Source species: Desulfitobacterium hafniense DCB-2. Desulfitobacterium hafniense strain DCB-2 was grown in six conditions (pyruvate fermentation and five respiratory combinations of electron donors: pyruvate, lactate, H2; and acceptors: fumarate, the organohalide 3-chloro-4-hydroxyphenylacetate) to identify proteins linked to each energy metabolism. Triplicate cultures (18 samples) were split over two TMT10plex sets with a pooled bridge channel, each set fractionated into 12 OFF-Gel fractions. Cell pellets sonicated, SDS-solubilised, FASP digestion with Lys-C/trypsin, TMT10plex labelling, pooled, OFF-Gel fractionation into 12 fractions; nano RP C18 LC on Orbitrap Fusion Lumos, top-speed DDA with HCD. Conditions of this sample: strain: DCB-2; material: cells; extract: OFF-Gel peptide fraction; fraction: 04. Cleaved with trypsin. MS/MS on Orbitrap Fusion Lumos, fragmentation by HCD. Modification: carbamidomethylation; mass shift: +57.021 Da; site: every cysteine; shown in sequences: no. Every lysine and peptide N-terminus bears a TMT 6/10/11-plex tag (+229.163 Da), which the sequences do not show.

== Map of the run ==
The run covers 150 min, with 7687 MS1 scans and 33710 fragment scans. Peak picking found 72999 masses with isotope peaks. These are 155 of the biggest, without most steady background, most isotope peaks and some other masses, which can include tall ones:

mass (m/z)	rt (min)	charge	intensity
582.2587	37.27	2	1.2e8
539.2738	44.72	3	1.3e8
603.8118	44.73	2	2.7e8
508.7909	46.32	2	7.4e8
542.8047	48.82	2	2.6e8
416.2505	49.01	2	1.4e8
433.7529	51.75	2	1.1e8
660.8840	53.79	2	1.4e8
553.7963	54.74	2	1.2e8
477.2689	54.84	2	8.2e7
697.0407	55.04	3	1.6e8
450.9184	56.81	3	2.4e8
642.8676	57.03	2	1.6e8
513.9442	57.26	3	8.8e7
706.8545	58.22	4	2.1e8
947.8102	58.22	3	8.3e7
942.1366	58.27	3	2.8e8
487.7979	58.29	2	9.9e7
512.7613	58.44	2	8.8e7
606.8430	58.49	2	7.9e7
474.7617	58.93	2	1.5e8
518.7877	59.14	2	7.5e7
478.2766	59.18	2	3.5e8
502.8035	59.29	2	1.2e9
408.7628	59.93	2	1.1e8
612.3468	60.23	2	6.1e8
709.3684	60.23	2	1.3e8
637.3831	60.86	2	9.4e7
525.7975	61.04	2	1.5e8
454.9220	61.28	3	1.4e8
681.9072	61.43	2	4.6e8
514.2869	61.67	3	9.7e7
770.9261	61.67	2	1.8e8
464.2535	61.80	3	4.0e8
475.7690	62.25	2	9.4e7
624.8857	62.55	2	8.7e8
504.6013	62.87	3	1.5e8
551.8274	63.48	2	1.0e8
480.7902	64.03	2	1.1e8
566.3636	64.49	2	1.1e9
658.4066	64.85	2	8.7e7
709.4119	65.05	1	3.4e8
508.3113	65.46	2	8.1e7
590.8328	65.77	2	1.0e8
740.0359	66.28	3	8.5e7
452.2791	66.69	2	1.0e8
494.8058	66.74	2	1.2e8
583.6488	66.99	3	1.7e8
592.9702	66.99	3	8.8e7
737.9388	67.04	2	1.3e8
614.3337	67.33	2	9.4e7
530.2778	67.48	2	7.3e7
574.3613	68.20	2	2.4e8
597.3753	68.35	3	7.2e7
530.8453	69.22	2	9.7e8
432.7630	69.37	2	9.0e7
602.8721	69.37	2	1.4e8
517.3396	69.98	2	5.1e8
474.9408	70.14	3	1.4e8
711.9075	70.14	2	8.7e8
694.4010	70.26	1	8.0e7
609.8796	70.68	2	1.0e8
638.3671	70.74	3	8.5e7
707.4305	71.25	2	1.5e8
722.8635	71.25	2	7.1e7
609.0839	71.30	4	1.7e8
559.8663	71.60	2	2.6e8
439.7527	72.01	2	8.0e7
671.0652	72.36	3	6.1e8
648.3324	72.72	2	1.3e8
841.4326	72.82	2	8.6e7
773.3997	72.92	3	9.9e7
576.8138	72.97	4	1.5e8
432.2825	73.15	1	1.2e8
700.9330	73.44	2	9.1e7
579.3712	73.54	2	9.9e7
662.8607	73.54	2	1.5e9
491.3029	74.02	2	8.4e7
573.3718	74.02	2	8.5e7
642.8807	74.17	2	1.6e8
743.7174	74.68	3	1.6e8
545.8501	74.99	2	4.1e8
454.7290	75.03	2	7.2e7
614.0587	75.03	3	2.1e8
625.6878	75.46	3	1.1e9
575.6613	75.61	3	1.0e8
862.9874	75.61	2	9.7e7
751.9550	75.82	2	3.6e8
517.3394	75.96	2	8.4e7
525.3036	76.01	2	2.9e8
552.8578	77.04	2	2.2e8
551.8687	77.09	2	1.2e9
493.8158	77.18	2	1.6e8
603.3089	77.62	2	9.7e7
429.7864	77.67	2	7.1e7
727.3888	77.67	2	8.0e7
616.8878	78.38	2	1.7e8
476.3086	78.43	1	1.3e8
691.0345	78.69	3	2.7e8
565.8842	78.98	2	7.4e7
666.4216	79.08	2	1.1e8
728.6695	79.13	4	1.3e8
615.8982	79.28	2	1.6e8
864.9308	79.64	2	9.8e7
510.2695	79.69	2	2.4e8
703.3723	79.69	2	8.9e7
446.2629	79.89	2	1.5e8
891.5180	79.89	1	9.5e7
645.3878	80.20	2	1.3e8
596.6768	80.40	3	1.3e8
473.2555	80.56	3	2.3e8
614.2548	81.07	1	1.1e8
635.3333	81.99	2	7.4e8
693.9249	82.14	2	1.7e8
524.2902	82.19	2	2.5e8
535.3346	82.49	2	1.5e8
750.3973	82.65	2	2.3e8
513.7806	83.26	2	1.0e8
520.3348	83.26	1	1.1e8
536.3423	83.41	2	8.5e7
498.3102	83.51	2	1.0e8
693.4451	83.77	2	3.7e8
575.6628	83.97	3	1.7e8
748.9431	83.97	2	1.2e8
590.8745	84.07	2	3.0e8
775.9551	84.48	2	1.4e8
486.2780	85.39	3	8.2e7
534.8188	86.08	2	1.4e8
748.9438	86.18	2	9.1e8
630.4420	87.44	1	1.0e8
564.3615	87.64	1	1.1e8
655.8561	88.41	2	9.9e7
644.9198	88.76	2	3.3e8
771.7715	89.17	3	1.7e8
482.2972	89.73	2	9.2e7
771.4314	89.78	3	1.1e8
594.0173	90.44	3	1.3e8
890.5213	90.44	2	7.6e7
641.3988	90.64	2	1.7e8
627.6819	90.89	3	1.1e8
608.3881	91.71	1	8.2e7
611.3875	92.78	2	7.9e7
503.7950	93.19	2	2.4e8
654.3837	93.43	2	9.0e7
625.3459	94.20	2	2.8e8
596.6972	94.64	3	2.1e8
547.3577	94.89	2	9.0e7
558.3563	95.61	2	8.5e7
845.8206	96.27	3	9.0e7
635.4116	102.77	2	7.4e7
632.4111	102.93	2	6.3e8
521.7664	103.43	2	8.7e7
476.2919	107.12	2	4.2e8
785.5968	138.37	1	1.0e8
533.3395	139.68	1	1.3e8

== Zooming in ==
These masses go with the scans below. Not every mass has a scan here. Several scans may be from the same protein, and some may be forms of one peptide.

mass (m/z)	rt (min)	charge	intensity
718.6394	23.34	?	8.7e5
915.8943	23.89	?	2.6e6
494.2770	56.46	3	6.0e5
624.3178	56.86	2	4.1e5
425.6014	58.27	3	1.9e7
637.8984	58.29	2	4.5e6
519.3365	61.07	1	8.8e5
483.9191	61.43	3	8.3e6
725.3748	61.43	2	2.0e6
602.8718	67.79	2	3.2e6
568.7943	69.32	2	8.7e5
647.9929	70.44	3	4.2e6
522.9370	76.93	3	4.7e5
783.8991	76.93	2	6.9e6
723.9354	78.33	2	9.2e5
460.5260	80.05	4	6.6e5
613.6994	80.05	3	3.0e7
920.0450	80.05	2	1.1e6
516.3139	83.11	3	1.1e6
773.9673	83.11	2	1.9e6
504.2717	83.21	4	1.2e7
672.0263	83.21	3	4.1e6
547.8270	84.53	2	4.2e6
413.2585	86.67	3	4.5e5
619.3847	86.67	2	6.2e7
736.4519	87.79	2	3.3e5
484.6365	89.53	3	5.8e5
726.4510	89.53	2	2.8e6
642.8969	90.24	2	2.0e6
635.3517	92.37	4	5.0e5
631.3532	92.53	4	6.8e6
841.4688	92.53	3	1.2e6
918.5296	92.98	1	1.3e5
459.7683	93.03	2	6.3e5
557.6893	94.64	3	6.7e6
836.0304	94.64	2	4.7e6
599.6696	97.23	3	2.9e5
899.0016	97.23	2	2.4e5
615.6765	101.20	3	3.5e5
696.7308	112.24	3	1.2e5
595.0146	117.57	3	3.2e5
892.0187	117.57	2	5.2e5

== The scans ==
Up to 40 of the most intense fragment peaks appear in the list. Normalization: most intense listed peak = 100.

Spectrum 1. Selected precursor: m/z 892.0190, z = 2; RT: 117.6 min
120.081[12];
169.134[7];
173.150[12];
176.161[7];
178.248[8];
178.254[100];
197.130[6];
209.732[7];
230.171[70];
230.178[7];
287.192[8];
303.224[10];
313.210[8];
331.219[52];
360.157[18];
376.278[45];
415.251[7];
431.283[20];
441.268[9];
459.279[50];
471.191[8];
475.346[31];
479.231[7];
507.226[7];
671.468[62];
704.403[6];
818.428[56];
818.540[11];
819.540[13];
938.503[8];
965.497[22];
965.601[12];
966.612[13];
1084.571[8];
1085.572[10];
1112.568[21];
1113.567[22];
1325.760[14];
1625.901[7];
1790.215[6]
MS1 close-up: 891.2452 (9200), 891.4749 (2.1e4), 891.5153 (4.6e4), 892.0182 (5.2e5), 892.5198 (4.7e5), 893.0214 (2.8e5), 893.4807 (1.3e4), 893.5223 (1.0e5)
Fragment ions: 376.28 y1 +K, 475.35 y2 +V, 671.47 y4 +PV, 818.54 y5 +F, 965.60 y6 +F, 331.22 b1 +T, 459.28 b2 +Q, 818.43 b5 +PFD, 965.50 b6 +F, 1112.57 b7 +F, 441.27 b2-H2O, 303.22 a1, 431.28 a2, 1084.57 a7, 169.13 int(PV-CO), 197.13 int(PV), 360.16 int(PFD), 507.23 int(PFDF), 120.08 imm. F, 230.17 intact tag, 966.61 y6 iso1, 1085.57 a7 iso1, 1113.57 b7 iso1
Suggested sequence: TQPFDFFPVVK
Chance of being right: 99%

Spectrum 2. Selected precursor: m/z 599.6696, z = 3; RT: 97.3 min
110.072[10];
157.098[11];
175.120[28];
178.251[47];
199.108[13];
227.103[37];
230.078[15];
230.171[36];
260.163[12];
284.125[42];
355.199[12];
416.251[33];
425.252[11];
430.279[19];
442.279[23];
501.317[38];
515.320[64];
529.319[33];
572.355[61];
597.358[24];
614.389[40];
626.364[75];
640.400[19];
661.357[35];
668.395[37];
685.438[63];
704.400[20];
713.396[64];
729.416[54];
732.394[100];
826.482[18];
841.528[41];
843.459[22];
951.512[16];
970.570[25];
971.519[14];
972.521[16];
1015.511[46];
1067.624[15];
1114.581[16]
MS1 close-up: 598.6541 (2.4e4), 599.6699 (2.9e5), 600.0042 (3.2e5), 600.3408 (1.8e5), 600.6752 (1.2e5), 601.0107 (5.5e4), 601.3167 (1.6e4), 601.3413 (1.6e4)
Fragment ions: 175.12 y1 +R, 442.28 y4 +PLG, 626.36 y6 +PS, 713.40 y7 +S, 826.48 y8 +L, 416.25 b1 +W, 515.32 b2 +V, 614.39 b3 +V, 729.42 b4 +D, 843.46 b5 +N, 971.52 b6 +Q, 425.25 y4-NH3, 355.20 int(SPLG), 230.17 intact tag, 972.52 b6 iso1
Suggested sequence: WVVDNQLSPSPLGR
Chance of being right: 99%

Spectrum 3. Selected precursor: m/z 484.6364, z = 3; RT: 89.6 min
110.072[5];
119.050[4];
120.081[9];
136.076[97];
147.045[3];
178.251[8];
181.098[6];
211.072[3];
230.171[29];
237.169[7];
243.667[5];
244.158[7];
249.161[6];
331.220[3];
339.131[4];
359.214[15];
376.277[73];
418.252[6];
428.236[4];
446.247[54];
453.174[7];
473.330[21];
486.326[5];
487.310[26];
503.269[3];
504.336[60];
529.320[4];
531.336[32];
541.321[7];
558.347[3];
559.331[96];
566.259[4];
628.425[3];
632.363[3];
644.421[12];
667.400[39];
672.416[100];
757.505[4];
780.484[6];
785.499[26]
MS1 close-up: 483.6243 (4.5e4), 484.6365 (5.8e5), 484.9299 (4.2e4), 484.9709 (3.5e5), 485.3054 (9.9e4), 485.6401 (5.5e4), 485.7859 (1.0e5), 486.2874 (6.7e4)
Fragment ions: 376.28 y1 +K, 504.34 y2 +Q, 667.40 y3 +Y, 780.48 y4 +L, 359.21 b1 +E, 446.25 b2 +S, 559.33 b3 +I, 672.42 b4 +L, 785.50 b5 +L, 486.33 y2-H2O, 487.31 y2-NH3, 244.16 y2-NH3++, 428.24 b2-H2O, 541.32 b3-H2O, 331.22 a1, 418.25 a2, 531.34 a3, 644.42 a4, 757.51 a5, 136.08 imm. Y, 230.17 intact tag
Suggested sequence: ESILLYQK
Chance of being right: 99%

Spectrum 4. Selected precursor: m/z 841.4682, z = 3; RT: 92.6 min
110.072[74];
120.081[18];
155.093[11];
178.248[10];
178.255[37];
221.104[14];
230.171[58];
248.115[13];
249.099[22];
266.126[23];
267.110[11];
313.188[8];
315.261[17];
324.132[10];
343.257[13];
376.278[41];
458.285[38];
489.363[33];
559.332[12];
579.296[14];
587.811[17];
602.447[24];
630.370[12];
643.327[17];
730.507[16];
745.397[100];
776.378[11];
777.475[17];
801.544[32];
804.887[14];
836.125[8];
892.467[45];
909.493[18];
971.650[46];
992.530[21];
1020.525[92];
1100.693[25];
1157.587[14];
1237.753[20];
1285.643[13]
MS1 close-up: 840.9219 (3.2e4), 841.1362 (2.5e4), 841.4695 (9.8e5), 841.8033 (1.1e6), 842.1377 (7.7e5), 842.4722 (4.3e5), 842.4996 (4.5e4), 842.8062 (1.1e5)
Fragment ions: 376.28 y1 +K, 489.36 y2 +L, 602.45 y3 +L, 730.51 y4 +Q, 801.54 y5 +A, 971.65 y7 +GI, 1100.69 y8 +E, 1237.75 y9 +H, 343.26 b1 +I, 458.29 b2 +D, 559.33 b3 +T, 630.37 b4 +A, 745.40 b5 +D, 892.47 b6 +F, 1020.53 b7 +Q, 1157.59 b8 +H, 579.30 b8++, 1285.64 b9 +Q, 643.33 b9++, 776.38 b11++ +HE, 804.89 b12++ +G, 315.26 a1, 992.53 a7, 249.10 int(HE-H2O), 266.13 int(QH), 267.11 int(HE), 313.19 int(IAQ), 324.13 int(HEG), 110.07 imm. H, 120.08 imm. F, 230.17 intact tag
Suggested sequence: IDTADFQHQHEGIAQLLK
Chance of being right: 99%

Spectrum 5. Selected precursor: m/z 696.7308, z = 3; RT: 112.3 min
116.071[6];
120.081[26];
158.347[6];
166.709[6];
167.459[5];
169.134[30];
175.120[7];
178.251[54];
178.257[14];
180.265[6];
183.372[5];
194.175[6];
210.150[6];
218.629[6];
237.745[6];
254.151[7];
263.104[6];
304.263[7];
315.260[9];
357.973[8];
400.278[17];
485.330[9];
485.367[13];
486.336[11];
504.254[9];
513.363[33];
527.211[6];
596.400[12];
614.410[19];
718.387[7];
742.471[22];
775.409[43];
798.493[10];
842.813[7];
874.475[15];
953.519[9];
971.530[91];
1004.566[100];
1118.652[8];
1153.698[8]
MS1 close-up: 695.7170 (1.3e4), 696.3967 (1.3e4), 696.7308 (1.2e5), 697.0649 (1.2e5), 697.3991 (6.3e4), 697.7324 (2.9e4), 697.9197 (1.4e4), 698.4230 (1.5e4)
Fragment ions: 175.12 y1 +R, 504.25 y5, 718.39 y7 +TL, 775.41 y8 +G, 874.48 y9 +V, 971.53 y10 +P, 400.28 b2 +LG, 513.36 b3 +I, 614.41 b4 +T, 742.47 b5 +Q, 1004.57 b7 +FD, 953.52 y10-H2O, 596.40 b4-H2O, 315.26 a1, 485.37 a3, 254.15 int(PVG), 263.10 int(FD), 120.08 imm. F
Suggested sequence: LGITQFDIPVGTLSGGQR
Chance of being right: 99%

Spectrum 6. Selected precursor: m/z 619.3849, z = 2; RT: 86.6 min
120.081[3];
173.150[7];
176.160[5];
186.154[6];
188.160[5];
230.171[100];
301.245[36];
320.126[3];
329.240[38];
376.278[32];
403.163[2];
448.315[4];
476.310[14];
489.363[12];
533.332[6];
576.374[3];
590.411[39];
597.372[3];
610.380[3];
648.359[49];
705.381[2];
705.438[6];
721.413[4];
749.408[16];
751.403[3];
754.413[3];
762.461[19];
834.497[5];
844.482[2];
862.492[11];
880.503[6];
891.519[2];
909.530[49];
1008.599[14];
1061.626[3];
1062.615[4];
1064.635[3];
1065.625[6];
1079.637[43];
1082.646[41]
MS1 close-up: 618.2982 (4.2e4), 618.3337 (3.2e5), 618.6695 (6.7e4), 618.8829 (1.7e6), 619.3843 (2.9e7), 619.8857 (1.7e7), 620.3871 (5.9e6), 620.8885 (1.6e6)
Fragment ions: 376.28 y1 +K, 489.36 y2 +L, 590.41 y3 +T, 705.44 y4 +D, 762.46 y5 +G, 909.53 y6 +F, 329.24 b1 +V, 476.31 b2 +F, 533.33 b3 +G, 648.36 b4 +D, 749.41 b5 +T, 862.49 b6 +L, 891.52 y6-H2O, 844.48 b6-H2O, 301.25 a1, 448.32 a2, 721.41 a5, 834.50 a6, 610.38 p-H2O++, 320.13 int(FGD), 120.08 imm. F, 230.17 intact tag
Suggested sequence: VFGDTLK
Chance of being right: 99%

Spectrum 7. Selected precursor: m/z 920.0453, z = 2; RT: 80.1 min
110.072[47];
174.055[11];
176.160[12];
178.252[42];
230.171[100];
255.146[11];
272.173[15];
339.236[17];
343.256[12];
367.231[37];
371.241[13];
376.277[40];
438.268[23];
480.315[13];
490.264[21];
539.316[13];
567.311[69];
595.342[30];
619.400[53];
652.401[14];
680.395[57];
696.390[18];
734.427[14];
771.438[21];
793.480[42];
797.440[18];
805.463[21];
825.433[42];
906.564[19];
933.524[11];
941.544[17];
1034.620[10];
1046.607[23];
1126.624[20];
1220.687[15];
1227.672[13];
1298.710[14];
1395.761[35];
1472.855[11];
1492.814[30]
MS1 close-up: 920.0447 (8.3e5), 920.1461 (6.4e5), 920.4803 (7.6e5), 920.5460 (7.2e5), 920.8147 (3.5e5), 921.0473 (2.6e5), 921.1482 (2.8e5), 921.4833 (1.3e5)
Fragment ions: 376.28 y1 +K, 619.40 y4 +GSV, 734.43 y5 +D, 805.46 y6 +A, 933.52 y7 +Q, 1046.61 y8 +L, 1472.86 y12, 367.23 b1 +H, 438.27 b2 +A, 567.31 b3 +E, 680.40 b4 +L, 793.48 b5 +L, 906.56 b6 +L, 1034.62 b7 +Q, 1220.69 b9 +AD, 339.24 a1, 539.32 a3, 652.40 a4, 110.07 imm. H, 230.17 intact tag
Suggested sequence: HAELLLQADGSVK
Chance of being right: 99%

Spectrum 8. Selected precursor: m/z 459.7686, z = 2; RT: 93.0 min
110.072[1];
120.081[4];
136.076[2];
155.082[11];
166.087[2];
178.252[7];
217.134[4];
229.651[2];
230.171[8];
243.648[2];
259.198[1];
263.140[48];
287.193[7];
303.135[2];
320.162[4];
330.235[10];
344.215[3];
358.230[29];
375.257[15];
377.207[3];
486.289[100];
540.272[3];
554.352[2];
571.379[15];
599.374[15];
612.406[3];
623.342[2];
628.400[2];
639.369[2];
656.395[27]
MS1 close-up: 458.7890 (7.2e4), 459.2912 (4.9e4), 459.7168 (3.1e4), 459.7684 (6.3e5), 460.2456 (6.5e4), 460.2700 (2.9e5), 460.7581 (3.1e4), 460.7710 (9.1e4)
Fragment ions: 166.09 y1 +F, 263.14 y2 +P, 320.16 y3 +G, 287.19 b1 +G, 358.23 b2 +A, 486.29 b3 +Q, 599.37 b4 +I, 656.40 b5 +G, 639.37 b5-NH3, 259.20 a1, 330.24 a2, 571.38 a4, 628.40 a5, 155.08 int(GP), 120.08 imm. F, 230.17 intact tag
Suggested sequence: GAQIGPF
Chance of being right: 99%

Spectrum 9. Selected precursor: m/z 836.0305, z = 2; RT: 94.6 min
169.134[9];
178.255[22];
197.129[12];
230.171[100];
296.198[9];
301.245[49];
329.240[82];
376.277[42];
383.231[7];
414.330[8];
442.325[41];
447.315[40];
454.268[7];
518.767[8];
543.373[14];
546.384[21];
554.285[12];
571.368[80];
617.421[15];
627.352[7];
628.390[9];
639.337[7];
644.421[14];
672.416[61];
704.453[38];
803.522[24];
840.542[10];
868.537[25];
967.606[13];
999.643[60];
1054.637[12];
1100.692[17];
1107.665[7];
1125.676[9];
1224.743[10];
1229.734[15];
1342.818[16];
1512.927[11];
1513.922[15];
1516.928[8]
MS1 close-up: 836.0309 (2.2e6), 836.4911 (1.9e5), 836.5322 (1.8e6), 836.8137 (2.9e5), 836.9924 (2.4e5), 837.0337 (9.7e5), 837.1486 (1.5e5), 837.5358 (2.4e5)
Fragment ions: 376.28 y1 +K, 447.32 y2 +A, 546.38 y3 +V, 617.42 y4 +A, 704.45 y5 +S, 803.52 y6 +V, 999.64 y8 +PV, 1100.69 y9 +T, 1229.73 y10 +E, 1342.82 y11 +I, 329.24 b1 +V, 442.33 b2 +I, 571.37 b3 +E, 672.42 b4 +T, 868.54 b6 +PV, 967.61 b7 +V, 1054.64 b8 +S, 1125.68 b9 +A, 1224.74 b10 +V, 1107.67 b9-H2O, 301.25 a1, 414.33 a2, 543.37 a3, 644.42 a4, 840.54 a6, 169.13 int(PV-CO), 197.13 int(PV), 296.20 int(PVV), 383.23 int(PVVS), 454.27 int(PVVSA), 230.17 intact tag
Suggested sequence: VIETPVVSAVAK
Chance of being right: 99%

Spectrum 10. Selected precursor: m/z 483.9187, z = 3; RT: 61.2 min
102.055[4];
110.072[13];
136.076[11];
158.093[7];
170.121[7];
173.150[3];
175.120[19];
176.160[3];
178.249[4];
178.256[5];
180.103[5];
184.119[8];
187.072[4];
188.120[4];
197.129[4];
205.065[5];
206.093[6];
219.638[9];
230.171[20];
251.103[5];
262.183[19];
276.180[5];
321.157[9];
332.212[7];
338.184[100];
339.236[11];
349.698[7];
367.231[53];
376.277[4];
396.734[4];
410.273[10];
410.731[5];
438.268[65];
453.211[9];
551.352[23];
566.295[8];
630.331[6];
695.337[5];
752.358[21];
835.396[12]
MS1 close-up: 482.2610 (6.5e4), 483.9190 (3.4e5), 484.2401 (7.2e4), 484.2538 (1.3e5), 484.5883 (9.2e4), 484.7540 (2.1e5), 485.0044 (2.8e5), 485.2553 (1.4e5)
Fragment ions: 175.12 y1 +R, 338.18 y2 +Y, 453.21 y3 +D, 566.30 y4 +I, 695.34 y5 +E, 752.36 y6 +G, 367.23 b1 +H, 184.12 b1++, 438.27 b2 +A, 219.64 b2++, 551.35 b3 +L, 276.18 b3++, 349.70 b4++ +M[+15.9949], 158.09 y1-NH3, 321.16 y2-NH3, 835.40 y7-CH4SO, 339.24 a1, 410.27 a2, 187.07 int(GE), 205.07 int(M[+15.9949]G), 102.06 imm. E, 110.07 imm. H, 136.08 imm. Y, 230.17 intact tag
Suggested sequence: HALM[+15.9949]GEIDYR
Chance of being right: 99%

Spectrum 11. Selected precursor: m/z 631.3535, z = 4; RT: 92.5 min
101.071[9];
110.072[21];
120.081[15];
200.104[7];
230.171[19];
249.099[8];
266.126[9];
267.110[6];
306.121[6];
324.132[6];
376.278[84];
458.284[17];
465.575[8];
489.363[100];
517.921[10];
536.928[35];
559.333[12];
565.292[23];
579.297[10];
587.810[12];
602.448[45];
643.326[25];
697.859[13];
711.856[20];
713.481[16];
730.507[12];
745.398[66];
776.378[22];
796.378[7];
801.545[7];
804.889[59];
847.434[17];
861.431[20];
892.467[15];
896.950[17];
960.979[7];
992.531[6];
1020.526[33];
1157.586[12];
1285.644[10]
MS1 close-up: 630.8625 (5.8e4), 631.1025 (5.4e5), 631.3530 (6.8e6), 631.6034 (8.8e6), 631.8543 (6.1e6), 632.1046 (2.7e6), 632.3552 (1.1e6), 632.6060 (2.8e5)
Same neutral mass as scan 4, at another charge and at about the same time. The peaks in common include that scan's b9++, b11++, b12++, y1, y2, y3, y4 and y5.
Fragment ions: 376.28 y1 +K, 489.36 y2 +L, 602.45 y3 +L, 730.51 y4 +Q, 801.55 y5 +A, 458.28 b2 +ID, 559.33 b3 +T, 745.40 b5 +AD, 892.47 b6 +F, 1020.53 b7 +Q, 1157.59 b8 +H, 579.30 b8++, 1285.64 b9 +Q, 643.33 b9++, 711.86 b10++ +H, 776.38 b11++ +E, 517.92 b11+++, 804.89 b12++ +G, 536.93 b12+++, 861.43 b13++ +I, 896.95 b14++ +A, 960.98 b15++ +Q, 713.48 y4-NH3, 796.38 b12-NH3++, 992.53 a7, 200.10 int(AQ), 249.10 int(HE-H2O), 266.13 int(QH), 267.11 int(HE), 306.12 int(HEG-H2O), 324.13 int(HEG), 101.07 imm. Q, 110.07 imm. H, 120.08 imm. F, 230.17 intact tag
Suggested sequence: IDTADFQHQHEGIAQLLK
Chance of being right: 99%

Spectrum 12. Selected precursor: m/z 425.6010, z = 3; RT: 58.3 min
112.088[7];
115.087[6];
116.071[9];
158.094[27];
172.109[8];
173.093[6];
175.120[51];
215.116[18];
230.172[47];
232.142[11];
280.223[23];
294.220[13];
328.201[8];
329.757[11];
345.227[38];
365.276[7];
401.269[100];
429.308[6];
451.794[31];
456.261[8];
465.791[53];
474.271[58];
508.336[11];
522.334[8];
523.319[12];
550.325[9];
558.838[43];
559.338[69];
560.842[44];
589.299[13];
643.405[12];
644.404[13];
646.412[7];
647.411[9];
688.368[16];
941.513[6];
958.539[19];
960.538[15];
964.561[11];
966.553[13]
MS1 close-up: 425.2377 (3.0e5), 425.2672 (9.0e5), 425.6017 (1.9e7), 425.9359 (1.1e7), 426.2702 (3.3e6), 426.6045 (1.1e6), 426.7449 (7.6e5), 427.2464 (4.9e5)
Fragment ions: 175.12 y1 +R, 232.14 y2 +G, 345.23 y3 +L, 474.27 y4 +E, 589.30 y5 +D, 688.37 y6 +V, 294.22 b1++ +K, 401.27 b3++ +VD, 465.79 b4++ +E, 522.33 b5++ +L, 158.09 y1-NH3, 215.12 y2-NH3, 328.20 y3-NH3, 456.26 y4-H2O, 112.09 imm. R-NH3, 230.17 intact tag
Suggested sequence: KVDELGR
Chance of being right: 99%

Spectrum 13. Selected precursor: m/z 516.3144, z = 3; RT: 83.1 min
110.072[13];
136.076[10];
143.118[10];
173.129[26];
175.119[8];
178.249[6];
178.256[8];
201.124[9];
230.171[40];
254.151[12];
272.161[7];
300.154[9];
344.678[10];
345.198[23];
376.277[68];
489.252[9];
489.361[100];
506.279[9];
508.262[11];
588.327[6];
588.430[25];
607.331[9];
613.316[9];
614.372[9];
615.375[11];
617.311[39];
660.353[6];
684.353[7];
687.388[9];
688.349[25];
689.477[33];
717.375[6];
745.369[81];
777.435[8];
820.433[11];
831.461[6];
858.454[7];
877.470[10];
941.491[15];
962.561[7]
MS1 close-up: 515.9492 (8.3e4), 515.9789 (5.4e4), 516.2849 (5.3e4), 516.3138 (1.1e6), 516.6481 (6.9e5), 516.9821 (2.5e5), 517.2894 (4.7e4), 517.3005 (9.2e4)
Fragment ions: 376.28 y1 +K, 489.36 y2 +L, 588.43 y3 +V, 689.48 y4 +T, 345.20 b1 +N[+0.9840], 489.25 b3 +GS, 617.31 b4 +Q, 688.35 b5 +A, 745.37 b6 +G, 858.45 b7 +I, 941.49 b8-H2O, 660.35 a5, 717.38 a6, 173.13 int(TV-CO), 201.12 int(TV), 254.15 int(GIT-H2O), 272.16 int(GIT), 230.17 intact tag
Suggested sequence: N[+0.9840]GSQAGITVLK
Chance of being right: 99%

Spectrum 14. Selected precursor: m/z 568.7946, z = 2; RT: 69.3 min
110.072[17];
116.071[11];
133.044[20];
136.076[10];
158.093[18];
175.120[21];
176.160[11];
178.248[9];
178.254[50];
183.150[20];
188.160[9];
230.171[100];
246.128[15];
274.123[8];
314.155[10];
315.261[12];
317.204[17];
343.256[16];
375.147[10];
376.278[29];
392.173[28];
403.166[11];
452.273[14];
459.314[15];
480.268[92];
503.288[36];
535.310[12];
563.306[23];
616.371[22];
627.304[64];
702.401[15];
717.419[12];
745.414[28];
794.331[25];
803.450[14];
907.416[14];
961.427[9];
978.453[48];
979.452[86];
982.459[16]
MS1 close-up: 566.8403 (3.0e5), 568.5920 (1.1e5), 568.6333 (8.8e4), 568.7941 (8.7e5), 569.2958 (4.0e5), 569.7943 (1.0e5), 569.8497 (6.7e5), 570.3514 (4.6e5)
Fragment ions: 175.12 y1 +R, 392.17 y3 +CG, 794.33 y6 +CLE, 343.26 b1 +I, 503.29 b2 +C, 616.37 b3 +L, 745.41 b4 +E, 158.09 y1-NH3, 375.15 y3-NH3, 315.26 a1, 717.42 a4, 403.17 int(CLE), 133.04 imm. C(cam), 230.17 intact tag
Suggested sequence: ICLECGR
Chance of being right: 98%

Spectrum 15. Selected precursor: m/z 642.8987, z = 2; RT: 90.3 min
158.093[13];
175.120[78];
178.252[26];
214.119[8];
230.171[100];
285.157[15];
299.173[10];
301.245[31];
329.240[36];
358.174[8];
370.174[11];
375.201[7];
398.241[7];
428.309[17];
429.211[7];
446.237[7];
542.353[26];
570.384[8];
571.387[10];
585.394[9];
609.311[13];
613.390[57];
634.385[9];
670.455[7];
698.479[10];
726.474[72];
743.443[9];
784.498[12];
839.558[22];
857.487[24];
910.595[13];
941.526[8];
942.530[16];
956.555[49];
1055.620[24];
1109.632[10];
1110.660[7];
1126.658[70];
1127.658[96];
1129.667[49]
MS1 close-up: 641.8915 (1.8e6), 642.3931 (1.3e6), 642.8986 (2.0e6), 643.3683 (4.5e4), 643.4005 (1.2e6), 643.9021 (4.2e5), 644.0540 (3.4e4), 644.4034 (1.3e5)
Fragment ions: 175.12 y1 +R, 375.20 y3 +AE, 446.24 y4 +A, 743.44 y7 +ALI, 857.49 y8 +N, 956.56 y9 +V, 329.24 b1 +V, 428.31 b2 +V, 542.35 b3 +N, 613.39 b4 +A, 726.47 b5 +L, 839.56 b6 +I, 910.60 b7 +A, 158.09 y1-NH3, 358.17 y3-NH3, 429.21 y4-NH3, 301.25 a1, 585.39 a4, 698.48 a5, 634.39 p-NH3++, 214.12 int(VN), 285.16 int(VNA), 299.17 int(NAL), 398.24 int(VNAL), 230.17 intact tag
Suggested sequence: VVNALIAAER
Chance of being right: 99%

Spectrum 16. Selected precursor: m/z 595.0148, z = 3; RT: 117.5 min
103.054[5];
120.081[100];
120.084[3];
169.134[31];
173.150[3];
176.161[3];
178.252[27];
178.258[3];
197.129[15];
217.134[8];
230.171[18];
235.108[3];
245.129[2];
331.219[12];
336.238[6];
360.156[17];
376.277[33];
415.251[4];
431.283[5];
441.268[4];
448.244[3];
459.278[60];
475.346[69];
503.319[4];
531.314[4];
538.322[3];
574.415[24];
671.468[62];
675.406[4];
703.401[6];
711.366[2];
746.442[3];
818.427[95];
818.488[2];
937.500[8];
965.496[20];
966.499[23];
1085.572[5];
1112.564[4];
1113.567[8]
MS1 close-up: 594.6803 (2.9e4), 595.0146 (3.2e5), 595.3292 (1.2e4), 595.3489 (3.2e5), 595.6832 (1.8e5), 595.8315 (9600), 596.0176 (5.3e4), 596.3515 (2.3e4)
Same neutral mass as scan 1, at another charge and at about the same time. The peaks in common include scan 1's b1, b2, b5, b6, b7, y1, y2 and y4.
Fragment ions: 376.28 y1 +K, 475.35 y2 +V, 574.42 y3 +V, 671.47 y4 +P, 336.24 y4++, 331.22 b1 +T, 459.28 b2 +Q, 703.40 b4 +PF, 818.43 b5 +D, 965.50 b6 +F, 1112.56 b7 +F, 441.27 b2-H2O, 538.32 b3-H2O, 431.28 a2, 675.41 a4, 937.50 a6, 169.13 int(PV-CO), 197.13 int(PV), 217.13 int(PF-CO), 245.13 int(PF), 360.16 int(PFD), 120.08 imm. F, 230.17 intact tag, 966.50 b6 iso1
Suggested sequence: TQPFDFFPVVK
Chance of being right: 99%

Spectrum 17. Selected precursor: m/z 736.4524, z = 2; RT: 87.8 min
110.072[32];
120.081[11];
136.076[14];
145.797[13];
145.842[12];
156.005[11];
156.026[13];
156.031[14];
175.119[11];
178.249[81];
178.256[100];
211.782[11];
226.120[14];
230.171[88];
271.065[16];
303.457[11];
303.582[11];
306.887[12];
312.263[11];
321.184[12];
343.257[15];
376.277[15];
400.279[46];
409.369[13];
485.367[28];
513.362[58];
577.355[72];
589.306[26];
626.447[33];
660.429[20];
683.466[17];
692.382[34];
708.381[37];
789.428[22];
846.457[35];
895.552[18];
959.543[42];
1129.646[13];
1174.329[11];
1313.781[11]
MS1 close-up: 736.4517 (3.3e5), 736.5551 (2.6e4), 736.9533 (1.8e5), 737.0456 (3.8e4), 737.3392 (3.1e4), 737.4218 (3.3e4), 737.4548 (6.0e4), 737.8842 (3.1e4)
Fragment ions: 376.28 y1 +K, 577.36 y4 +GSG, 692.38 y5 +N[+0.9840], 789.43 y6 +P, 846.46 y7 +G, 959.54 y8 +I, 1129.65 y10 +GI, 343.26 b1 +I, 400.28 b2 +G, 513.36 b3 +I, 626.45 b4 +I, 683.47 b5 +G, 895.55 b7 +PN[+0.9840], 485.37 a3, 230.17 intact tag
Suggested sequence: IGIIGPN[+0.9840]GSGK
Chance of being right: 99%

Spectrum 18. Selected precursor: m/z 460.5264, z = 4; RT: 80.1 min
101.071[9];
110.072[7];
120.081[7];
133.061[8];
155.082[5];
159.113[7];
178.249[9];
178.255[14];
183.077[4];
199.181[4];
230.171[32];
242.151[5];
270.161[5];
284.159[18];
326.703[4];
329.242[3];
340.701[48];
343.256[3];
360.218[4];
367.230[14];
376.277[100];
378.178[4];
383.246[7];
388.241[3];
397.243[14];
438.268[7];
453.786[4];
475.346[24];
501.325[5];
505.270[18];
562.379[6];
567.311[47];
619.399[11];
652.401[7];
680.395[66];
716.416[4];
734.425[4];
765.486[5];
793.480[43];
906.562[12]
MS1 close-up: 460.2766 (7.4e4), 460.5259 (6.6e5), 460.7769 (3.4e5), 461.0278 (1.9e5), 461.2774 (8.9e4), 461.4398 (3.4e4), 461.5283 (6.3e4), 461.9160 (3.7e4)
The same neutral mass as scan 7, at another charge and at about the same time. Shared peaks include that scan's b2, b3, b4, b5, b6, y1, y4 and y5.
Fragment ions: 376.28 y1 +K, 475.35 y2 +V, 562.38 y3 +S, 619.40 y4 +G, 734.43 y5 +D, 367.23 b1 +H, 438.27 b2 +A, 567.31 b3 +E, 284.16 b3++, 680.40 b4 +L, 340.70 b4++, 793.48 b5 +L, 397.24 b5++, 906.56 b6 +L, 453.79 b6++, 716.42 y5-H2O, 388.24 b5-H2O++, 652.40 a4, 765.49 a5, 242.15 int(LQ), 101.07 imm. Q, 110.07 imm. H, 230.17 intact tag
Suggested sequence: HAELLLQADGSVK
Chance of being right: 99%

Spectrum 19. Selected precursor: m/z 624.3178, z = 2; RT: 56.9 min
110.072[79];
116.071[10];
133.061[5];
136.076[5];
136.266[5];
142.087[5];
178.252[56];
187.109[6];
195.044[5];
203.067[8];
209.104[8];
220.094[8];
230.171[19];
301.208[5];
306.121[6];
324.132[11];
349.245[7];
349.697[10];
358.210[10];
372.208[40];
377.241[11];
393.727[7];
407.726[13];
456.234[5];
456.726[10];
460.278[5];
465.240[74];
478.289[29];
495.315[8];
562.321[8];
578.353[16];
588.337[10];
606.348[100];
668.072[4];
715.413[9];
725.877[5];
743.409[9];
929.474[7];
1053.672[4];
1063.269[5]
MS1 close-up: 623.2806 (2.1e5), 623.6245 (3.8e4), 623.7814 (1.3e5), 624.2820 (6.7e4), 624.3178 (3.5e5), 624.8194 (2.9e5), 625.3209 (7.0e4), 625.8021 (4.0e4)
Fragment ions: 133.06 y1 +N, 220.09 y2 +S, 377.24 b1 +F, 478.29 b2 +T, 606.35 b3 +Q, 743.41 b4 +H, 372.21 b4++, 407.73 b5++ +A, 929.47 b6 +D, 465.24 b6++, 203.07 y2-NH3, 460.28 b2-H2O, 588.34 b3-H2O, 456.23 b6-H2O++, 456.73 b6-NH3++, 349.25 a1, 578.35 a3, 715.41 a4, 187.11 int(VS), 209.10 int(HA), 324.13 int(HAD), 110.07 imm. H, 230.17 intact tag
Suggested sequence: FTQHADVSN
Chance of being right: 99%

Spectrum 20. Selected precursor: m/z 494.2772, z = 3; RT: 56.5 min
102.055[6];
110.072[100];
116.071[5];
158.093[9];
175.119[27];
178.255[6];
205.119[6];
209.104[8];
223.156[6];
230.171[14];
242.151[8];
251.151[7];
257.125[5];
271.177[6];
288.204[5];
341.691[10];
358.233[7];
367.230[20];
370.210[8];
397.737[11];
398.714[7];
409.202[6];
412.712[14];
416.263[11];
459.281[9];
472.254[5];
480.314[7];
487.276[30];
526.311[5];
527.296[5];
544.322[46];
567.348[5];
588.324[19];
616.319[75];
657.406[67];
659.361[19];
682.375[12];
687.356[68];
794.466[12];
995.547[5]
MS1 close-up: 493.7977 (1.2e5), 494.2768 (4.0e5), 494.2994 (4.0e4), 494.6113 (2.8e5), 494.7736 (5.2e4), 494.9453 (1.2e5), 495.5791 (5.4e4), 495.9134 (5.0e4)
Fragment ions: 175.12 y1 +R, 288.20 y2 +I, 416.26 y3 +Q, 544.32 y4 +Q, 657.41 y5 +L, 794.47 y6 +H, 397.74 y6++, 358.23 b2 +GA, 487.28 b3 +E, 616.32 b4 +E, 687.36 b5 +A, 412.71 b6++ +H, 158.09 y1-NH3, 271.18 y2-NH3, 526.31 y4-H2O, 527.30 y4-NH3, 459.28 a3, 588.32 a4, 659.36 a5, 209.10 int(AH), 223.16 int(HL-CO), 242.15 int(LQ), 251.15 int(HL), 257.13 int(QQ), 370.21 int(LQQ), 102.06 imm. E, 110.07 imm. H, 230.17 intact tag
Suggested sequence: GAEEAHLQQIR
Chance of being right: 99%

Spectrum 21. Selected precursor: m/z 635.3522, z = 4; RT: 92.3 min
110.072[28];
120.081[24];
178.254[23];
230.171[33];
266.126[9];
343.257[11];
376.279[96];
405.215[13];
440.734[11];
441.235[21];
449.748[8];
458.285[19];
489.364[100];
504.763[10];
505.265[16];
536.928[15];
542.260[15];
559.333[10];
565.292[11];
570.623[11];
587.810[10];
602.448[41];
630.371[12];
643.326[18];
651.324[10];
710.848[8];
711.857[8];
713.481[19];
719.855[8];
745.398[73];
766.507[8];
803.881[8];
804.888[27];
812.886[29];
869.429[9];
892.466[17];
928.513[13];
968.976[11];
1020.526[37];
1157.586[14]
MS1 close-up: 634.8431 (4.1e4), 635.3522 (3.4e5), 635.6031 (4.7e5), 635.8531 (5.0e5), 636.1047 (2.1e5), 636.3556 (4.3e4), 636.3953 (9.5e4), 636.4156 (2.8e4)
Relative to scan 11, the neutral mass is about 15.99 Da heavier. Shared peaks include that scan's b5, b6, b7, b8, b9++, y1, y2 and y3. Moved by the same mass, divided by the ion's charge: scan 11's b10++ to 719.86, b12++ to 812.89, b12+++ to 542.26, b13++ to 869.43, b15++ to 968.98.
Fragment ions: 376.28 y1 +K, 489.36 y2 +L, 602.45 y3 +L, 343.26 b1 +I, 458.29 b2 +D, 559.33 b3 +T, 630.37 b4 +A, 745.40 b5 +D, 892.47 b6 +F, 1020.53 b7 +Q, 1157.59 b8 +H, 643.33 b9++ +Q, 719.86 b10++ +H[+15.9949], 812.89 b12++ +EG, 542.26 b12+++, 869.43 b13++ +I, 968.98 b15++ +AQ, 713.48 y4-NH3, 710.85 b10-H2O++, 803.88 b12-H2O++, 266.13 int(QH), 110.07 imm. H, 120.08 imm. F, 230.17 intact tag
Suggested sequence: IDTADFQHQH[+15.9949]EGIAQLLK
Chance of being right: 60%
Close rivals: IDTADFQH[+15.9949]QHEGIAQLLK (prob. 10%)
The peaks do not settle the modification site.

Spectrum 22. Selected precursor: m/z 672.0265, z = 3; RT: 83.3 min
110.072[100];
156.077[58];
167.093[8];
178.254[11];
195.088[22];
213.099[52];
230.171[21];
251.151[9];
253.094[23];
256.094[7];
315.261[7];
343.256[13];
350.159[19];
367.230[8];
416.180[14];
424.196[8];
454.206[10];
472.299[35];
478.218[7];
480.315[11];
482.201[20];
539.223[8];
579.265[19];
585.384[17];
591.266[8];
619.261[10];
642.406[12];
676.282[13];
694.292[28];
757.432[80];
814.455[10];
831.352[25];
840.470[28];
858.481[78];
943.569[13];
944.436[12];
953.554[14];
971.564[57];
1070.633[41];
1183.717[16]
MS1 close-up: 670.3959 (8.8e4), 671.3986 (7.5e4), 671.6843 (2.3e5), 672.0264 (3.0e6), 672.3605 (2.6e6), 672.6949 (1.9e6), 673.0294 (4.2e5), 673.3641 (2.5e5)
Fragment ions: 156.08 y1 +H, 213.10 y2 +G, 350.16 y3 +H, 478.22 y5 +GA, 579.27 y6 +T, 694.29 y7 +D, 831.35 y8 +H, 416.18 y8++, 944.44 y9 +I, 343.26 b1 +I, 472.30 b2 +E, 585.38 b3 +I, 642.41 b4 +G, 757.43 b5 +D, 858.48 b6 +T, 971.56 b7 +L, 1070.63 b8 +V, 1183.72 b9 +I, 195.09 y2-H2O, 676.28 y7-H2O, 840.47 b6-H2O, 953.55 b7-H2O, 315.26 a1, 943.57 a7, 251.15 int(IH), 253.09 int(HD), 110.07 imm. H, 230.17 intact tag
Suggested sequence: IEIGDTLVIHDTGAHGH
Chance of being right: 99%

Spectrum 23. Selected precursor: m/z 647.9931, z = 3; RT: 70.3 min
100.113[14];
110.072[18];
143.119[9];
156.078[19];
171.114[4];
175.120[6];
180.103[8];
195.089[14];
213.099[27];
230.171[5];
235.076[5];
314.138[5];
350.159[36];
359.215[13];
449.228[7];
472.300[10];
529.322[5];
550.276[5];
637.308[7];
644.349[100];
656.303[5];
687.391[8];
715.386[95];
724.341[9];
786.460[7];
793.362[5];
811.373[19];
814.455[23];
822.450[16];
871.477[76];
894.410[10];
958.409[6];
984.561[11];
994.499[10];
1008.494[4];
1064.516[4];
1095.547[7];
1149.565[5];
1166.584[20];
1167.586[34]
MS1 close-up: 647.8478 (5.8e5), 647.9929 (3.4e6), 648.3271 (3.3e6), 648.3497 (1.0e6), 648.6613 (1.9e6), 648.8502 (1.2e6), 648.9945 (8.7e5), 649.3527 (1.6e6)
Fragment ions: 156.08 y1 +H, 213.10 y2 +G, 350.16 y3 +H, 449.23 y4 +V, 550.28 y5 +T, 637.31 y6 +S, 724.34 y7 +S, 811.37 y8 +S, 958.41 y9 +M[+15.9949], 359.22 b1 +E, 472.30 b2 +I, 529.32 b3 +G, 644.35 b4 +D, 715.39 b5 +A, 814.46 b6 +V, 871.48 b7 +G, 984.56 b8 +L, 195.09 y2-H2O, 793.36 y8-H2O, 894.41 y9-CH4SO, 1064.52 y11-CH4SO, 687.39 a5, 786.46 a6, 143.12 int(IG-CO), 171.11 int(IG), 235.08 int(M[+15.9949]S), 110.07 imm. H, 230.17 intact tag
Suggested sequence: EIGDAVGLM[+15.9949]SSSTVHGH
Chance of being right: 99%

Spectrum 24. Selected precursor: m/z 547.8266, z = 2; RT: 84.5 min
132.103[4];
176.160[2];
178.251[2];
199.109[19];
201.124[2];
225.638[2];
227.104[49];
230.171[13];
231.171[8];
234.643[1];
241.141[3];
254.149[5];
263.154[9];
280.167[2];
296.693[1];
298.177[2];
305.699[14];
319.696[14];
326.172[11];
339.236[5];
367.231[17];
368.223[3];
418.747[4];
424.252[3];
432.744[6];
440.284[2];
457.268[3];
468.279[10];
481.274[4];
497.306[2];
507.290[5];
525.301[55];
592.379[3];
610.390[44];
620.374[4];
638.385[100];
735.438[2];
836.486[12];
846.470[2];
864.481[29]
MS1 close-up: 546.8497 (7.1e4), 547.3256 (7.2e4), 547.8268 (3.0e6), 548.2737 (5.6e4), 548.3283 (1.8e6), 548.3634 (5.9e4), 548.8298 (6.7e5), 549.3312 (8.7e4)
Fragment ions: 132.10 y1 +L, 231.17 y2 +V, 457.27 y4 +PE, 367.23 b1 +H, 468.28 b2 +T, 525.30 b3 +G, 638.39 b4 +L, 319.70 b4++, 735.44 b5 +P, 368.22 b5++, 864.48 b6 +E, 432.74 b6++, 507.29 b3-H2O, 620.37 b4-H2O, 846.47 b6-H2O, 339.24 a1, 440.28 a2, 497.31 a3, 610.39 a4, 836.49 a6, 199.11 int(PE-CO), 227.10 int(PE), 326.17 int(PEV), 230.17 intact tag
Suggested sequence: HTGLPEVL
Chance of being right: 99%

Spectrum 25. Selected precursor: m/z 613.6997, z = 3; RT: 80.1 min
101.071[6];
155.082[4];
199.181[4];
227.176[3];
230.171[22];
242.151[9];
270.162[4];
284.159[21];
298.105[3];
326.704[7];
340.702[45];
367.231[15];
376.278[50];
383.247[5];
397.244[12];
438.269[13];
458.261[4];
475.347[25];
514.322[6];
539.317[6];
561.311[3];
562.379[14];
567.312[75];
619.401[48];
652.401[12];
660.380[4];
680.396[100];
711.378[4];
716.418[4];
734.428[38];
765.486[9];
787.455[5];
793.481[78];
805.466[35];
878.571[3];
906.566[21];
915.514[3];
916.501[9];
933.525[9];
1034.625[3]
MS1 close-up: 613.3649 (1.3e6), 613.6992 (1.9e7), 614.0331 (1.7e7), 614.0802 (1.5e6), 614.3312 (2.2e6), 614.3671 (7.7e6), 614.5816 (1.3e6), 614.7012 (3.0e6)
Same neutral mass as scan 18, in a different charge state and at about the same time. Shared peaks include scan 18's b5, b5++, b6, y1, y2, y3, y4 and y5.
Fragment ions: 376.28 y1 +K, 475.35 y2 +V, 562.38 y3 +S, 619.40 y4 +G, 734.43 y5 +D, 805.47 y6 +A, 933.53 y7 +Q, 367.23 b1 +H, 438.27 b2 +A, 567.31 b3 +E, 284.16 b3++, 680.40 b4 +L, 340.70 b4++, 793.48 b5 +L, 397.24 b5++, 906.57 b6 +L, 1034.63 b7 +Q, 716.42 y5-H2O, 787.46 y6-H2O, 915.51 y7-H2O, 916.50 y7-NH3, 458.26 y7-H2O++, 539.32 a3, 652.40 a4, 765.49 a5, 878.57 a6, 199.18 int(LL-CO), 227.18 int(LL), 242.15 int(LQ), 101.07 imm. Q, 230.17 intact tag
Suggested sequence: HAELLLQADGSVK
Chance of being right: 99%

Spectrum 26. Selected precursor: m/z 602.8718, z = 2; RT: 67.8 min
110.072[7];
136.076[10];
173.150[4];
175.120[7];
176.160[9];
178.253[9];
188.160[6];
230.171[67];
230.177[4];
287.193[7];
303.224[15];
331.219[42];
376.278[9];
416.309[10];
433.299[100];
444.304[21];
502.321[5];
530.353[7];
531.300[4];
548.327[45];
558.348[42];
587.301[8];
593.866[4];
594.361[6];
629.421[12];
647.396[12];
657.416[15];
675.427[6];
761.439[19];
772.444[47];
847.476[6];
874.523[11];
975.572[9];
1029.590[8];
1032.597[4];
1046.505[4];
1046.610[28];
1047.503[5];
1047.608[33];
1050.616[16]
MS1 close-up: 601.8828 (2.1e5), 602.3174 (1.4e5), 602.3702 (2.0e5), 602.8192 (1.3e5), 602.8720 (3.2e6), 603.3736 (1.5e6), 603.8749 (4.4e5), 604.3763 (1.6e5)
Fragment ions: 376.28 y1 +K, 433.30 y2 +G, 548.33 y3 +D, 647.40 y4 +V, 761.44 y5 +N, 874.52 y6 +I, 331.22 b1 +T, 444.30 b2 +I, 558.35 b3 +N, 657.42 b4 +V, 772.44 b5 +D, 531.30 y3-NH3, 303.22 a1, 416.31 a2, 530.35 a3, 629.42 a4, 593.87 p-H2O++, 594.36 p-NH3++, 230.17 intact tag
Suggested sequence: TINVDGK
Chance of being right: 99%

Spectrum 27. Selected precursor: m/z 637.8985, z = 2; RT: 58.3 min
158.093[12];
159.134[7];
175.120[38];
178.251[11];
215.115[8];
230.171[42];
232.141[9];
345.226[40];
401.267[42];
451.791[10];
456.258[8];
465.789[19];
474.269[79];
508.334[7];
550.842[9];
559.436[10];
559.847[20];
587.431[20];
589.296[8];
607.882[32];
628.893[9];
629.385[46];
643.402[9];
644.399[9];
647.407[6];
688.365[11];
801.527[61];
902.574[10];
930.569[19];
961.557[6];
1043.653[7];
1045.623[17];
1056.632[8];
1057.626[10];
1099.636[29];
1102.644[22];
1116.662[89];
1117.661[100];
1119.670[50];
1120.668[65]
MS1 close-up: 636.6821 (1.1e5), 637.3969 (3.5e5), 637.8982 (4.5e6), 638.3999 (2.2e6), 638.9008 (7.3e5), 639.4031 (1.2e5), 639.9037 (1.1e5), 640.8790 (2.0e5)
The same neutral mass as scan 12, in a different charge state and at about the same time. The peaks in common include scan 12's b4++, y1, y2, y3, y4, y5 and y6.
Fragment ions: 175.12 y1 +R, 232.14 y2 +G, 345.23 y3 +L, 474.27 y4 +E, 589.30 y5 +D, 688.37 y6 +V, 587.43 b1 +K, 801.53 b3 +VD, 930.57 b4 +E, 465.79 b4++, 1043.65 b5 +L, 550.84 b6++ +G, 158.09 y1-NH3, 215.12 y2-NH3, 456.26 y4-H2O, 559.44 a1, 902.57 a4, 628.89 p-H2O++, 629.39 p-NH3++, 230.17 intact tag
Suggested sequence: KVDELGR
Chance of being right: 99%

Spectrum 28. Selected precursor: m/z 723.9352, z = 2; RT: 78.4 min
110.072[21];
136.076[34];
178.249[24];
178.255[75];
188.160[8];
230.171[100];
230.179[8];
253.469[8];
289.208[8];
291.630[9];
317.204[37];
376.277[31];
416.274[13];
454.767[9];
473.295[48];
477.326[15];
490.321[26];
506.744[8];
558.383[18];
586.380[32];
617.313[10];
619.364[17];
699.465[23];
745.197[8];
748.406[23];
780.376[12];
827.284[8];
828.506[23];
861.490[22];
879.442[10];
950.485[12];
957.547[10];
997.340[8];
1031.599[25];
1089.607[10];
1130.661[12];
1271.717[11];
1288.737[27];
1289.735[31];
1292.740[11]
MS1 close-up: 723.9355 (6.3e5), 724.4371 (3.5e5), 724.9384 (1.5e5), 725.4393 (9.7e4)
Fragment ions: 376.28 y1 +K, 490.32 y2 +N, 619.36 y3 +E, 748.41 y4 +E, 861.49 y5 +I, 1031.60 y7 +GL, 1130.66 y8 +V, 317.20 b1 +S, 416.27 b2 +V, 473.30 b3 +G, 586.38 b4 +L, 699.47 b5 +I, 828.51 b6 +E, 957.55 b7 +E, 289.21 a1, 558.38 a4, 230.17 intact tag
Suggested sequence: SVGLIEENK
Chance of being right: 99%

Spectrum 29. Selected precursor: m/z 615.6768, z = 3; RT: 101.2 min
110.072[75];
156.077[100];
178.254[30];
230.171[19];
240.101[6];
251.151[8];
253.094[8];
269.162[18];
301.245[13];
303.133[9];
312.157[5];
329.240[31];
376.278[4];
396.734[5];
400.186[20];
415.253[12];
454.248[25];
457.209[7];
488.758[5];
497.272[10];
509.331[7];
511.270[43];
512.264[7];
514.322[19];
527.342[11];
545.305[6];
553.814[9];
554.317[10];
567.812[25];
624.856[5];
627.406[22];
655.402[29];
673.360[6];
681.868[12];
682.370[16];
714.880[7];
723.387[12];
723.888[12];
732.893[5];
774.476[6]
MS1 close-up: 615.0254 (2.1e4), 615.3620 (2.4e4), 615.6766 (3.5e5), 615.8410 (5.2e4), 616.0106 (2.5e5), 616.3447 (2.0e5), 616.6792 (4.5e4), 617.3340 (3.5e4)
Fragment ions: 156.08 y1 +H, 269.16 y2 +L, 329.24 b1 +V, 527.34 b3 +PT, 655.40 b4 +Q, 396.73 b5++ +H, 454.25 b6++ +D, 511.27 b7++ +N, 567.81 b8++ +L, 681.87 b10++ +LD, 251.15 y2-H2O, 509.33 b3-H2O, 673.36 b10-NH3++, 723.39 b11-H2O++, 301.25 a1, 627.41 a4, 253.09 int(HD), 110.07 imm. H, 230.17 intact tag, 682.37 b10++ iso1, 723.89 b11-H2O++ iso1
Suggested sequence: VPTQHDNLLDTLLH
Chance of being right: 99%

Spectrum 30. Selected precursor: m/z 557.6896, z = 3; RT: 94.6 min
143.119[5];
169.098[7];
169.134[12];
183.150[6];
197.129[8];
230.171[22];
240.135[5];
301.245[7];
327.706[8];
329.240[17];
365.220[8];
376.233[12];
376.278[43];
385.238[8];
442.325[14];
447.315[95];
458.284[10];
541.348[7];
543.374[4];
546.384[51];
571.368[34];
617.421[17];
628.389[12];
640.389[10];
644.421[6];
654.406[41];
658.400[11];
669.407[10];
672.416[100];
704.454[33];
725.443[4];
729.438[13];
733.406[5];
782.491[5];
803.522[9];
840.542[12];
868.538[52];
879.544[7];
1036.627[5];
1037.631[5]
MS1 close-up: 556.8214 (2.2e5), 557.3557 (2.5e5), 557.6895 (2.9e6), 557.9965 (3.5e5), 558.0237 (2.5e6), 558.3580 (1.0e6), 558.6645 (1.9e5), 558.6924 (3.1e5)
The same neutral mass as scan 9, at another charge and at about the same time. Recurring here: that scan's b4, b6, y1, y2, y3, y4, y5 and y6.
Fragment ions: 376.28 y1 +K, 447.32 y2 +A, 546.38 y3 +V, 617.42 y4 +A, 704.45 y5 +S, 803.52 y6 +V, 329.24 b1 +V, 442.33 b2 +I, 571.37 b3 +E, 672.42 b4 +T, 868.54 b6 +PV, 654.41 b4-H2O, 1036.63 b8-H2O, 301.25 a1, 543.37 a3, 644.42 a4, 840.54 a6, 169.13 int(PV-CO), 197.13 int(PV), 230.17 intact tag, 1037.63 b8-H2O iso1
Suggested sequence: VIETPVVSAVAK
Chance of being right: 99%

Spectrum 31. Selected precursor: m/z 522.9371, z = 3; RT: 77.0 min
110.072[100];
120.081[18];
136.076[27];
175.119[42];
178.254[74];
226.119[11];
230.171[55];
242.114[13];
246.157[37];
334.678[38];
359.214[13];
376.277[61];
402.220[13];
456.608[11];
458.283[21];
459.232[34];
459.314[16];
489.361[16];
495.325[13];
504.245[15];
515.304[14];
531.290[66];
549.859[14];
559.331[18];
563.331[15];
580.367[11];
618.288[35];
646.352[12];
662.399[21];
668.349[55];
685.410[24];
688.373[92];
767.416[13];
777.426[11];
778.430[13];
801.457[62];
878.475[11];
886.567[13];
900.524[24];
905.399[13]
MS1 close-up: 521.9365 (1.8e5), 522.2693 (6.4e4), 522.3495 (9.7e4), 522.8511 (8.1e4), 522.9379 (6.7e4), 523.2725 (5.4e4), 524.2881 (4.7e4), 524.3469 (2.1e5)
Fragment ions: 175.12 y1 +R, 563.33 y4 +QIF, 662.40 y5 +V, 777.43 y6 +D, 878.48 y7 +T, 504.25 b2 +CN, 618.29 b3 +N, 905.40 b6 +ATD, 120.08 imm. F, 230.17 intact tag
Suggested sequence: CNNATDVQIFR
Chance of being right: 99%

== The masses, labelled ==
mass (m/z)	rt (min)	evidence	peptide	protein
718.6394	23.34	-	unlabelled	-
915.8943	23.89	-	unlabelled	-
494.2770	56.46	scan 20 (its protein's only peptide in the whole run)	GAEEAHLQQIR	YlqD protein (B8FVZ3) (rests on one peptide)
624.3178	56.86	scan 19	FTQHADVSN	Hydantoinase/oxoprolinase (B8FWE8)
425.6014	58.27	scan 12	KVDELGR	Transcriptional regulator, AbrB family (B8FY29)
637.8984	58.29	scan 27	KVDELGR	Transcriptional regulator, AbrB family (B8FY29)
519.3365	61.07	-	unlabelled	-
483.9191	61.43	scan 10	HALM[+15.9949]GEIDYR	Hydantoinase/oxoprolinase (B8FWE8)
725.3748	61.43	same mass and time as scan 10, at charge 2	HALM[+15.9949]GEIDYR	Hydantoinase/oxoprolinase (B8FWE8)
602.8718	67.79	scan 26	TINVDGK	rplW
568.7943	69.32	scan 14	ICLECGR	lysA
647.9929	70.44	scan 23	EIGDAVGLM[+15.9949]SSSTVHGH	lexA
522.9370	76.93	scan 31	CNNATDVQIFR	Transcriptional regulator, AbrB family (B8FY29)
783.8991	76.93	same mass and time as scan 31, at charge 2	CNNATDVQIFR	Transcriptional regulator, AbrB family (B8FY29)
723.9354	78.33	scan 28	SVGLIEENK	rplW
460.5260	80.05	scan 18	HAELLLQADGSVK	lysA
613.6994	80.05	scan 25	HAELLLQADGSVK	lysA
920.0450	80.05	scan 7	HAELLLQADGSVK	lysA
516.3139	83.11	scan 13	N[+0.9840]GSQAGITVLK	Hydantoinase/oxoprolinase (B8FWE8)
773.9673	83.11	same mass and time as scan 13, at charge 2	N[+0.9840]GSQAGITVLK	Hydantoinase/oxoprolinase (B8FWE8)
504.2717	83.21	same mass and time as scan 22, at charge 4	IEIGDTLVIHDTGAHGH	lysA
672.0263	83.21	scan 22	IEIGDTLVIHDTGAHGH	lysA
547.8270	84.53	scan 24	HTGLPEVL	lysA
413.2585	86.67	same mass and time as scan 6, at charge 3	VFGDTLK	L-lactate permease (B8FPJ2)
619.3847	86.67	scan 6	VFGDTLK	L-lactate permease (B8FPJ2)
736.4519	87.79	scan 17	IGIIGPN[+0.9840]GSGK	ABC transporter related (B8G1I7)
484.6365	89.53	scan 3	ESILLYQK	Rubrerythrin (B8FTA1)
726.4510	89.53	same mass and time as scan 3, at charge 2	ESILLYQK	Rubrerythrin (B8FTA1)
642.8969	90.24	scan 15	VVNALIAAER	floA
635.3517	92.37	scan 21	IDTADFQHQH[+15.9949]EGIAQLLK (uncertain)	Dinitrogenase iron-molybdenum cofactor biosynthesis protein (B8FWH1), if the peptide is right
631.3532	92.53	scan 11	IDTADFQHQHEGIAQLLK	Dinitrogenase iron-molybdenum cofactor biosynthesis protein (B8FWH1)
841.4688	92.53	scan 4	IDTADFQHQHEGIAQLLK	Dinitrogenase iron-molybdenum cofactor biosynthesis protein (B8FWH1)
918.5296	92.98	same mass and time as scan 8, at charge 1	GAQIGPF	Hydantoinase/oxoprolinase (B8FWE8)
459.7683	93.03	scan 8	GAQIGPF	Hydantoinase/oxoprolinase (B8FWE8)
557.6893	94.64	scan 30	VIETPVVSAVAK	floA
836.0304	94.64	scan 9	VIETPVVSAVAK	floA
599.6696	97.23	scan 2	WVVDNQLSPSPLGR	S-adenosyl-L-methionine-dependent methyltransferase (B8FZW7)
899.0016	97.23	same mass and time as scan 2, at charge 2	WVVDNQLSPSPLGR	S-adenosyl-L-methionine-dependent methyltransferase (B8FZW7)
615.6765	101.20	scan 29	VPTQHDNLLDTLLH	Hydantoinase/oxoprolinase (B8FWE8)
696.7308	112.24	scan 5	LGITQFDIPVGTLSGGQR	ABC transporter related (B8G1I7)
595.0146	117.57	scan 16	TQPFDFFPVVK	Hydantoinase/oxoprolinase (B8FWE8)
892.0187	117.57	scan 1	TQPFDFFPVVK	Hydantoinase/oxoprolinase (B8FWE8)

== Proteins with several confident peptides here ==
- Scans 1, 8, 10, 13, 16, 19 and 29: 6 peptides of Hydantoinase/oxoprolinase (Dhaf_2734, B8FWE8). These scans cover residues 30-43, 99-108, 207-217, 281-287, 445-453 and 524-534 of its 559 residues.
- Scans 5 and 17: 2 peptides of ABC transporter related (Dhaf_3220, B8G1I7). These scans cover residues 147-164 and 348-358 of its 653 residues.
- Scans 7, 14, 18, 22, 24 and 25: 4 peptides of Diaminopimelate decarboxylase (lysA, B8G0D4). These scans cover residues 131-138, 269-275, 356-372 and 384-396 of its 416 residues.
- Scans 9, 15 and 30: 2 peptides of Flotillin-like protein FloA (floA, B8FYJ9). These scans cover residues 93-102 and 134-145 of its 333 residues.
- Scans 12, 27 and 31: 2 peptides of Transcriptional regulator, AbrB family (Dhaf_0065, B8FY29). These scans cover residues 9-15 and 55-65 of its 89 residues.
- Scans 26 and 28: 2 peptides of Large ribosomal subunit protein uL23 (rplW, B8G1W8). These scans cover residues 17-25 and 56-62 of its 95 residues.